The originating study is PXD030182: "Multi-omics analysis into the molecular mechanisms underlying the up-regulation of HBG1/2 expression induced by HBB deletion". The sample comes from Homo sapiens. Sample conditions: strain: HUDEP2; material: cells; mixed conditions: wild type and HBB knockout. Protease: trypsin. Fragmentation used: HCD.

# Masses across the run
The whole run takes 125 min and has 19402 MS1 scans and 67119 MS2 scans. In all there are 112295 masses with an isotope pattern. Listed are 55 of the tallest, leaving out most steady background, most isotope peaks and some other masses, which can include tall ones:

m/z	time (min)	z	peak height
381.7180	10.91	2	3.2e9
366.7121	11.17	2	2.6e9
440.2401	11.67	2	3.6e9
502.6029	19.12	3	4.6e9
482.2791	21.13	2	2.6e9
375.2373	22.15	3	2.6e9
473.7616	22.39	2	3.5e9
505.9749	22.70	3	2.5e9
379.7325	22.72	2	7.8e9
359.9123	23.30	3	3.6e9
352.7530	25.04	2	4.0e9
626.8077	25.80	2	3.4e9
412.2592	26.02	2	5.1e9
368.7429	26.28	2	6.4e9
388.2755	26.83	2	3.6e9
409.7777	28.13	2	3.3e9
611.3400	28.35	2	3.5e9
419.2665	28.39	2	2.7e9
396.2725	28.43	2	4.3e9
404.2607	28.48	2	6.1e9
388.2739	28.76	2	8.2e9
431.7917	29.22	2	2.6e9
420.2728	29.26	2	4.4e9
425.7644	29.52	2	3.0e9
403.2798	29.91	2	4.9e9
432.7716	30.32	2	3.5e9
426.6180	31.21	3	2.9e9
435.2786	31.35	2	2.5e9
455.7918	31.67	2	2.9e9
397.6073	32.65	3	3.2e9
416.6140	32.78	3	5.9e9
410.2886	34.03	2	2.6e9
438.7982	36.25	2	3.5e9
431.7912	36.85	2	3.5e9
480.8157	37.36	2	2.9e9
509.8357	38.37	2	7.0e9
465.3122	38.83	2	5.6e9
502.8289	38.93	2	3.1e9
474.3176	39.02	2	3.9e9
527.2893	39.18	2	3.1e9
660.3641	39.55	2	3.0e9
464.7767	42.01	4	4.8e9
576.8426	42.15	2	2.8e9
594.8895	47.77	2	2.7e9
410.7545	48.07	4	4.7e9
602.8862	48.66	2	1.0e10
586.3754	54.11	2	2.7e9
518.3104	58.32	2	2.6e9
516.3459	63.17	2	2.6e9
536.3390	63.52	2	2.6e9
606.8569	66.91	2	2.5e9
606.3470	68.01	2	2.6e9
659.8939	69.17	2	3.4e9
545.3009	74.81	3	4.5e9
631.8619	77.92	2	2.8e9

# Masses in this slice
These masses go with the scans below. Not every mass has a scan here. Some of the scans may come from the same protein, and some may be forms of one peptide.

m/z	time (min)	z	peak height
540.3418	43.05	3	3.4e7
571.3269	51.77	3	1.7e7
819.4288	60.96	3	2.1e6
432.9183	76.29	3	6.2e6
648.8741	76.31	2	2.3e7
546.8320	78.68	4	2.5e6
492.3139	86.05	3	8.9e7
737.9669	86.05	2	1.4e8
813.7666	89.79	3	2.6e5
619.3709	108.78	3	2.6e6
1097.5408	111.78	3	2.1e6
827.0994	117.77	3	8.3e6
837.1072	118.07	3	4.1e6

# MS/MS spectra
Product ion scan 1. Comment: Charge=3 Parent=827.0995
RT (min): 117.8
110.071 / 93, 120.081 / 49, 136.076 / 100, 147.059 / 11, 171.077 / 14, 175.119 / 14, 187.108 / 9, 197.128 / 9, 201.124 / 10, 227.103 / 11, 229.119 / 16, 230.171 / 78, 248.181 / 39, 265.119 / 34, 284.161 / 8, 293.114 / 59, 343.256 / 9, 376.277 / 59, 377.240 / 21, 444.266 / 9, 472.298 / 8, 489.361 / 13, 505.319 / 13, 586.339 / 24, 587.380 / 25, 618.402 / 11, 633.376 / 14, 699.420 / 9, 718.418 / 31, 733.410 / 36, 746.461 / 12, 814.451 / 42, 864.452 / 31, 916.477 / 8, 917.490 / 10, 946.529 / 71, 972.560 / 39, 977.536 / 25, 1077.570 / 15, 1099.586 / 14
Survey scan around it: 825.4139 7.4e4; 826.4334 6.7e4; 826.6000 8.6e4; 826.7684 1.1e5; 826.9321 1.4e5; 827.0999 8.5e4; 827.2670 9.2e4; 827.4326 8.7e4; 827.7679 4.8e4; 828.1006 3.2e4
Rank 1: (tmt)-LFQDMLHSIDWMDEIK(tmt) 90%
From: Spectrin beta chain, erythrocytic (SPTB, P11277)
Fragment ions:
y1: 376.277
y2: 489.361
y3: 618.402
b1: 343.256
b4: 733.410
b5: 864.452
b6: 977.536
Imm-H: 110.071
Imm-F: 120.081
intact tag: 230.171

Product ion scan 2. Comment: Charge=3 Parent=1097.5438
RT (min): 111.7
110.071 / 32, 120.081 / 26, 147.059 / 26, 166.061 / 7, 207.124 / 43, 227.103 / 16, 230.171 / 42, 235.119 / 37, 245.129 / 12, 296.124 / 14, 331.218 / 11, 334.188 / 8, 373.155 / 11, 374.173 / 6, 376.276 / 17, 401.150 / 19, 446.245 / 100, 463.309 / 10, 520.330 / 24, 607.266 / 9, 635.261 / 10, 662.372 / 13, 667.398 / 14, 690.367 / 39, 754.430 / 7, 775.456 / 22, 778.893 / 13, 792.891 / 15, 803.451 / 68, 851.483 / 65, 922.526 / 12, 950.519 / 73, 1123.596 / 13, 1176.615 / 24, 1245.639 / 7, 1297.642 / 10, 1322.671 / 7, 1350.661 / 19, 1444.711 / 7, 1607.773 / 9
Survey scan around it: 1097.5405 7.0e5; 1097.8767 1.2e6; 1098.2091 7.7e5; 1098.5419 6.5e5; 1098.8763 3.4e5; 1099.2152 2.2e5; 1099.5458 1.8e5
Rank 1: [+229.1629]-TDPFIFPEC[+71.0371]PHVYFC[+71.0371]GNTPSFGSK[+229.1629] 90%
From: DNA polymerase delta subunit 2 (POLD2, P49005)
Fragment ions:
y1: 376.276
y2: 463.309
y3: 520.330
y4: 667.398
y5: 754.430
y6: 851.483
y9: 1123.596
y10: 1297.642
y11: 1444.711
y12: 1607.773
b1: 331.218
b2: 446.245
b4: 690.367
b5: 803.451
b6: 950.519
b8: 1176.615
b9: 1350.661
b11^2+: 792.891
a4: 662.372
a5: 775.456
a6: 922.526
a9: 1322.671
int(PH-CO): 207.124
int(PE): 227.103
int(PH): 235.119
int(PF): 245.129
int(PHV): 334.188
int(FPE): 374.173
int(PEC[+71.0371]): 401.150
int(PEC[+71.0371]PH): 635.261
Imm-H: 110.071
Imm-F: 120.081
intact tag: 230.171

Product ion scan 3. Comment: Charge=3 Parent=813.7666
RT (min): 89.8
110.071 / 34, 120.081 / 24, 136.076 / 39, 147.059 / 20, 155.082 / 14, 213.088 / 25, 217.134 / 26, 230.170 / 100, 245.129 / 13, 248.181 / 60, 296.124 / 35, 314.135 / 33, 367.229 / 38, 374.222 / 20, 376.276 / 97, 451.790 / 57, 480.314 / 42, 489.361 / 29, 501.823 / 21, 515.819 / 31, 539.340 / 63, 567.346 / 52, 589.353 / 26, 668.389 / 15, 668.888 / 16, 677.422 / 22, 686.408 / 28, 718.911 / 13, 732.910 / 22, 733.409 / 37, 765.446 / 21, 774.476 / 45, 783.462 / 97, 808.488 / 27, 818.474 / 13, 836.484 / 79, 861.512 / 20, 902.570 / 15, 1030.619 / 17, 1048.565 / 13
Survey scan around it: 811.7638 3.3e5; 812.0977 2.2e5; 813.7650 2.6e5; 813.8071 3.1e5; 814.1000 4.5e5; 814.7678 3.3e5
Rank 1: [+229.1629]-HISPTAPDTLGC[+71.0371]YPFYK[+229.1629] 90%
From: DNA polymerase delta subunit 2 (POLD2, P49005)
Fragment ions:
y1: 376.276
y2: 539.340
y3: 686.408
y4: 783.462
b1: 367.229
b2: 480.314
b3: 567.346
b5: 765.446
b6: 836.484
b8: 1048.565
b5-H2O^2+: 374.222
b6-H2O: 818.474
a6: 808.488
int(PD): 213.088
int(PF-CO): 217.134
int(PF): 245.129
int(PDT-H2O): 296.124
int(PDT): 314.135
Imm-H: 110.071
Imm-F: 120.081
Imm-Y: 136.076
intact tag: 230.170

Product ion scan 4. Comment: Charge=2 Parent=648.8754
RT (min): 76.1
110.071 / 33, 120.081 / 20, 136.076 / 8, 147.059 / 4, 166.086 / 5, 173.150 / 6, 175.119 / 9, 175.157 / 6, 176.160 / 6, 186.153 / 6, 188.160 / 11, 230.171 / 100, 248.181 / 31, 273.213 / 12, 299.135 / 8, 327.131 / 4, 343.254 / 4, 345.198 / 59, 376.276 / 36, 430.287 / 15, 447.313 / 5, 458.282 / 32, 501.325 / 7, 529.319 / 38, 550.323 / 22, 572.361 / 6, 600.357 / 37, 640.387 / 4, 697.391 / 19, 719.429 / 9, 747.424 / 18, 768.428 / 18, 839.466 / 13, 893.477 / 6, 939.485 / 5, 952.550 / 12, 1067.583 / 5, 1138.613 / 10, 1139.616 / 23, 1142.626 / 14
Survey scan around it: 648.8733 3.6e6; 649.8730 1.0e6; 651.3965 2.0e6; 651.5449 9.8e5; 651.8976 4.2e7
Rank 1: [+229.1629]-DLAAFC[+71.0371]K[+229.1629] 90%
From: Spectrin beta chain, erythrocytic (SPTB, P11277)
Fragment ions:
y1: 376.276
y2: 550.323
y3: 697.391
y4: 768.428
y5: 839.466
y6: 952.550
b1: 345.198
b2: 458.282
b3: 529.319
b4: 600.357
b5: 747.424
a2: 430.287
a3: 501.325
a4: 572.361
a5: 719.429
Imm-F: 120.081
intact tag: 230.171

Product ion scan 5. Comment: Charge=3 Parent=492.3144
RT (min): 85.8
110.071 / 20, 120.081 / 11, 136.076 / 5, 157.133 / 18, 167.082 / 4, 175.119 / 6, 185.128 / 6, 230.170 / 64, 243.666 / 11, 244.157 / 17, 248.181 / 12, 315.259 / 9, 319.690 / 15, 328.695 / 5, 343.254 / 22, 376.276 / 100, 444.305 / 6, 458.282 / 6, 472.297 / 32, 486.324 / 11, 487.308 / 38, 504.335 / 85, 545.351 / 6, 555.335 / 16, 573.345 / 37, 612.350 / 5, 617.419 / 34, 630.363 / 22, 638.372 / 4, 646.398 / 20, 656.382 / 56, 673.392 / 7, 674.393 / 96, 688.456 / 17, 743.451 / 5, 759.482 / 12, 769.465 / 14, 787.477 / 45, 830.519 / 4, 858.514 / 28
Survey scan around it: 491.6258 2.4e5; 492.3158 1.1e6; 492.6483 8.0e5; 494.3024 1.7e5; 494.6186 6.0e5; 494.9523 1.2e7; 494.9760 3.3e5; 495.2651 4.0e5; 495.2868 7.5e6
Rank 1: (tmt)-LETTLALQK(tmt) 99%
From: Spectrin beta chain, erythrocytic (SPTB, P11277)
Fragment ions:
y1: 376.276
y2: 504.335
y3: 617.419
y4: 688.456
b1: 343.254
b2: 472.297
b3: 573.345
b4: 674.393
b5: 787.477
b6: 858.514
y2-H2O: 486.324
y2-NH3: 487.308
y2-NH3^2+: 244.157
b3-H2O: 555.335
b4-H2O: 656.382
b5-H2O: 769.465
a1: 315.259
a2: 444.305
a3: 545.351
a4: 646.398
a5: 759.482
a6: 830.519
int(LA-CO): 157.133
int(LA): 185.128
intact tag: 230.170

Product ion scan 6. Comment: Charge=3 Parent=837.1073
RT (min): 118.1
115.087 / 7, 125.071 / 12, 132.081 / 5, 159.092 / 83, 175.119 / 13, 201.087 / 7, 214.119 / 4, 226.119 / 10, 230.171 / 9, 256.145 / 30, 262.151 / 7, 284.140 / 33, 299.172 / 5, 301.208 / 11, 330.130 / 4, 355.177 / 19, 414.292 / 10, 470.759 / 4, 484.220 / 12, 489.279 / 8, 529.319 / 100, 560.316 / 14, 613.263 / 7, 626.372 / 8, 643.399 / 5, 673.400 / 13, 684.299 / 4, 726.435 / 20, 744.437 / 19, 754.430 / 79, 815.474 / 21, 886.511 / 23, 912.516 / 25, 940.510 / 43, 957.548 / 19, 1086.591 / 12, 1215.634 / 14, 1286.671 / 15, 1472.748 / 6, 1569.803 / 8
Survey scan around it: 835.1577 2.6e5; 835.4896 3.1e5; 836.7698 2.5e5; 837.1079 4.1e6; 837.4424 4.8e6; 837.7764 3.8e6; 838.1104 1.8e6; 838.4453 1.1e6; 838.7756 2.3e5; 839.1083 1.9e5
Rank 1: (tmt)-ALDPQWPWAEEAAAALANLSR 99%
From: Protein HGH1 homolog (HGH1, Q9BTY7)
Fragment ions:
y1: 175.119
y2: 262.151
y4: 489.279
y5: 560.316
y6: 673.400
y7: 744.437
y8: 815.474
y9: 886.511
y10: 957.548
y11: 1086.591
y12: 1215.634
y13: 1286.671
y14: 1472.748
y15: 1569.803
b1: 301.208
b2: 414.292
b3: 529.319
b4: 626.372
b5: 754.430
b6: 940.510
a5: 726.435
a6: 912.516
int(AE): 201.087
int(AAA): 214.119
int(PQ): 226.119
int(WP-CO): 256.145
int(WP): 284.140
int(LAN): 299.172
int(AEE): 330.130
int(PWA): 355.177
int(PWAE): 484.220
int(PWAEE): 613.263
int(PWAEEA): 684.299
Imm-W: 159.092
intact tag: 230.171

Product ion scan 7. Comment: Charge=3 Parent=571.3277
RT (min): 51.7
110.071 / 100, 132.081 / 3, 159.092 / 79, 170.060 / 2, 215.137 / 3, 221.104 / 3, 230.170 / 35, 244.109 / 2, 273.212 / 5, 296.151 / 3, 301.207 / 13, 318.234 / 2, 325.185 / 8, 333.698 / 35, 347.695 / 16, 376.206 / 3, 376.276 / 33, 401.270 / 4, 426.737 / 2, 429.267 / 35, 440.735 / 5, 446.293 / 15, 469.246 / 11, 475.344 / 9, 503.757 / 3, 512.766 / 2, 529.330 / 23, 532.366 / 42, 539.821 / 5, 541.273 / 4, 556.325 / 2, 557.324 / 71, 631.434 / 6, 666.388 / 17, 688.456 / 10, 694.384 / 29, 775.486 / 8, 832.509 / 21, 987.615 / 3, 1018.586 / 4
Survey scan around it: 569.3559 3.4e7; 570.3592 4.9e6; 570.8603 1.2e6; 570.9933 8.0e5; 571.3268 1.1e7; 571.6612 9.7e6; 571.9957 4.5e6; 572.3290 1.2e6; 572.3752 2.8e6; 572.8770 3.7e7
Rank 1: (tmt)-AQQHWGSGVGVK(tmt) 99%
From: DNA polymerase delta subunit 2 (POLD2, P49005)
Fragment ions:
y1: 376.276
y2: 475.344
y3: 532.366
y4: 631.434
y5: 688.456
y6: 775.486
y7: 832.509
y8: 1018.586
b1: 301.207
b2: 429.267
b3: 557.324
b4: 694.384
b4^2+: 347.695
b5^2+: 440.735
b6^2+: 469.246
b7^2+: 512.766
b8^2+: 541.273
b7-H2O^2+: 503.757
a1: 273.212
a2: 401.270
a3: 529.330
a4: 666.388
int(WG): 244.109
Imm-H: 110.071
Imm-W: 159.092
intact tag: 230.170

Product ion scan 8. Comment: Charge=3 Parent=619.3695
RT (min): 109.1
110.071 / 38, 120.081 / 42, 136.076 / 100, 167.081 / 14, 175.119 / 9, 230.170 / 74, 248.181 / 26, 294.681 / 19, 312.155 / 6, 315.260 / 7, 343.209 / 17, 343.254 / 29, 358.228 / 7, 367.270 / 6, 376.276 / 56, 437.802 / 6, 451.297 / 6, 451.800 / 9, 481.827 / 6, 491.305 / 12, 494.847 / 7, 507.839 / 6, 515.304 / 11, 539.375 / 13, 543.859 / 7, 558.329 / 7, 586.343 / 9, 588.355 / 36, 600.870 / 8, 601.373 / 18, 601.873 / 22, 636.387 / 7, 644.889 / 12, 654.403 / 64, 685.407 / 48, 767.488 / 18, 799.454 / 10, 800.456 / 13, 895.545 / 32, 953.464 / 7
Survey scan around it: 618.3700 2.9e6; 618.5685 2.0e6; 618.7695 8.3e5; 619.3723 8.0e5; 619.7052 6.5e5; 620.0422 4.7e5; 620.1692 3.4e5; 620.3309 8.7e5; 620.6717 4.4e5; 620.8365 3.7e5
Rank 1: (tmt)-LPVDLQYLPPDK(tmt) 99%
From: Protein HGH1 homolog (HGH1, Q9BTY7)
Fragment ions:
y1: 376.276
y2: 491.305
y3: 588.355
y3^2+: 294.681
y4: 685.407
y4^2+: 343.209
b1: 343.254
b3: 539.375
b4: 654.403
b5: 767.488
b6: 895.545
b4-H2O: 636.387
a1: 315.260
int(PVD): 312.155
Imm-Y: 136.076
intact tag: 230.170

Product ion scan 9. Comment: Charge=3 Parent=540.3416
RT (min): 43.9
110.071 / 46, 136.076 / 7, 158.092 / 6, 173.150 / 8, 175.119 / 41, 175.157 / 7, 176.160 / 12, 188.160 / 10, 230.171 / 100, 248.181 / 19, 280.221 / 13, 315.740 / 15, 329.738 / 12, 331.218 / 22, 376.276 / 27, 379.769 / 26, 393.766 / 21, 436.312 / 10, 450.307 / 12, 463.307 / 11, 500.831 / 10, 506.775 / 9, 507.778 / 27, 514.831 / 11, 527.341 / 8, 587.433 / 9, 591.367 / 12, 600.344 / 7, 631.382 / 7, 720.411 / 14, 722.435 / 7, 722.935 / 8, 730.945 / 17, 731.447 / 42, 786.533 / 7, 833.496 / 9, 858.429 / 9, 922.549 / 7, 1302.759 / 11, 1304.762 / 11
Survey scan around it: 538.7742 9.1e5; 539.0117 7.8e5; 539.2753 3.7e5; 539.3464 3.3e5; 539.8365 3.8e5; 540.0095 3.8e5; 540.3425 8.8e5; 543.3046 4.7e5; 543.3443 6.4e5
Rank 1: (tmt)-K(tmt)AQLEQSK(tmt) 99%
From: Spectrin beta chain, erythrocytic (SPTB, P11277)
Fragment ions:
y1: 376.276
y2: 463.307
y3: 591.367
y4: 720.411
y5: 833.496
b1: 587.433
b2^2+: 329.738
b3: 786.533
b3^2+: 393.766
b4^2+: 450.307
b5^2+: 514.831
intact tag: 230.171

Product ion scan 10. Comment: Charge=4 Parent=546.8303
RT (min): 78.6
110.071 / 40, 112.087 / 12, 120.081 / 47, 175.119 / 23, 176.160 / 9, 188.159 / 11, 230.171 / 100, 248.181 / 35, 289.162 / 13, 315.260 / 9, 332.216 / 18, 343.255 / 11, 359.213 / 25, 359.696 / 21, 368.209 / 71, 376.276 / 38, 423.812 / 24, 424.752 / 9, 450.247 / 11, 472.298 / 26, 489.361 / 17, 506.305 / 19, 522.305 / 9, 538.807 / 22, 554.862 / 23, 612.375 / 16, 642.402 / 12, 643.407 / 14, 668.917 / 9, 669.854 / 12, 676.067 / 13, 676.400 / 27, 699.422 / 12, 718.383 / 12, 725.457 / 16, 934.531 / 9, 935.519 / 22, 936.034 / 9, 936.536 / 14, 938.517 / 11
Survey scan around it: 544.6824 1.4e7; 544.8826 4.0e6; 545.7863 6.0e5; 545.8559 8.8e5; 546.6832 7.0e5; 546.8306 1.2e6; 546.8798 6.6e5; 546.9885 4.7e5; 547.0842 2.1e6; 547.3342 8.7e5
Rank 1: (tmt)-HRPDLIDFDK(tmt)LK(tmt) 90%
From: Spectrin beta chain, erythrocytic (SPTB, P11277) (or a close relative)
Fragment ions:
y1: 376.276
y2: 489.361
y3^2+: 423.812
y5^2+: 554.862
y6^2+: 612.375
y7^2+: 668.917
y8^2+: 725.457
b4^2+: 368.209
b5^2+: 424.752
b7^2+: 538.807
b9^2+: 669.854
b2-NH3: 506.305
b4-NH3: 718.383
b4-NH3^2+: 359.696
Imm-H: 110.071
Imm-R-NH3: 112.087
Imm-F: 120.081
intact tag: 230.171

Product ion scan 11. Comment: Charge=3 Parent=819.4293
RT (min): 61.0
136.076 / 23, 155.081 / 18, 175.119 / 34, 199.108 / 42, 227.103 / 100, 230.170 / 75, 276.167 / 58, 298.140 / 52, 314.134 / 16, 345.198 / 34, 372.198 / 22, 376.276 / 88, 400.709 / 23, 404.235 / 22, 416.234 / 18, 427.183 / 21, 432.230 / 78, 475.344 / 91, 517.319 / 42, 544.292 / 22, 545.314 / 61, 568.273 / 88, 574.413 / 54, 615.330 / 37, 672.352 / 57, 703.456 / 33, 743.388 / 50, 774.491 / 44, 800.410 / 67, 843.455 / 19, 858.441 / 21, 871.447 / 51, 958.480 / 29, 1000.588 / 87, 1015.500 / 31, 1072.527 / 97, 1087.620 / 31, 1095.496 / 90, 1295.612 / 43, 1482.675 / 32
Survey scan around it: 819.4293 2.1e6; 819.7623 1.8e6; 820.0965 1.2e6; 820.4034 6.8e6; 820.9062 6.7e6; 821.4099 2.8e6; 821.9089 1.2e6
Rank 1: (tmt)-GEAGAGAGASGGPEASPEAEVVK(tmt) 99%
From: Protein HGH1 homolog (HGH1, Q9BTY7)
Fragment ions:
y1: 376.276
y2: 475.344
y3: 574.413
y4: 703.456
y5: 774.491
y7: 1000.588
y8: 1087.620
b2: 416.234
b4: 544.292
b5: 615.330
b6: 672.352
b7: 743.388
b8: 800.410
b9: 871.447
b10: 958.480
b11: 1015.500
b12: 1072.527
a9: 843.455
int(GP): 155.081
int(PE-CO): 199.108
int(PE): 227.103
int(PEA): 298.140
int(SPE): 314.134
int(PEAE): 427.183
intact tag: 230.170
Looks chimeric with: (tmt)-DSIPSEVDYETR (2+, m/z 820.41): y1 175.119, y2 276.167, b2 432.230, b3 545.314, y4 568.273, b6 858.441, y9 1095.496, y11 1295.612

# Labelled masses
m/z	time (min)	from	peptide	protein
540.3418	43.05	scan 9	(tmt)-K(tmt)AQLEQSK(tmt)	SPTB
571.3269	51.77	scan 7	(tmt)-AQQHWGSGVGVK(tmt)	POLD2
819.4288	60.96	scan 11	(tmt)-GEAGAGAGASGGPEASPEAEVVK(tmt)	HGH1
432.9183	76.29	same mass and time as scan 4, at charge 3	[+229.1629]-DLAAFC[+71.0371]K[+229.1629]	SPTB
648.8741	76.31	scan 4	[+229.1629]-DLAAFC[+71.0371]K[+229.1629]	SPTB
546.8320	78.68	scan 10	(tmt)-HRPDLIDFDK(tmt)LK(tmt)	SPTB (or a close relative)
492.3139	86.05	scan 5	(tmt)-LETTLALQK(tmt)	SPTB
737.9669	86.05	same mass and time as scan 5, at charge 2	(tmt)-LETTLALQK(tmt)	SPTB
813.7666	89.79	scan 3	[+229.1629]-HISPTAPDTLGC[+71.0371]YPFYK[+229.1629]	POLD2
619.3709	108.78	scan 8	(tmt)-LPVDLQYLPPDK(tmt)	HGH1
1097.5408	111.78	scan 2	[+229.1629]-TDPFIFPEC[+71.0371]PHVYFC[+71.0371]GNTPSFGSK[+229.1629]	POLD2
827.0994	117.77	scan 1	(tmt)-LFQDMLHSIDWMDEIK(tmt)	SPTB
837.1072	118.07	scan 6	(tmt)-ALDPQWPWAEEAAAALANLSR	HGH1

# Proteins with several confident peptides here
- Scans 1, 4, 5, 9 and 10: 5 peptides of Spectrin beta chain, erythrocytic (SPTB, P11277). These scans cover residues 215-226, 524-548, 630-637 and 730-736 of its 2137 residues. 1 of the peptides could also come from a close relative.
- Scans 2, 3 and 7: 3 peptides of DNA polymerase delta subunit 2 (POLD2, P49005). These scans cover residues 69-80 and 373-413 of its 469 residues.
- Scans 6, 8 and 11: 3 peptides of Protein HGH1 homolog (HGH1, Q9BTY7). These scans cover residues 2-24, 113-133 and 266-277 of its 390 residues.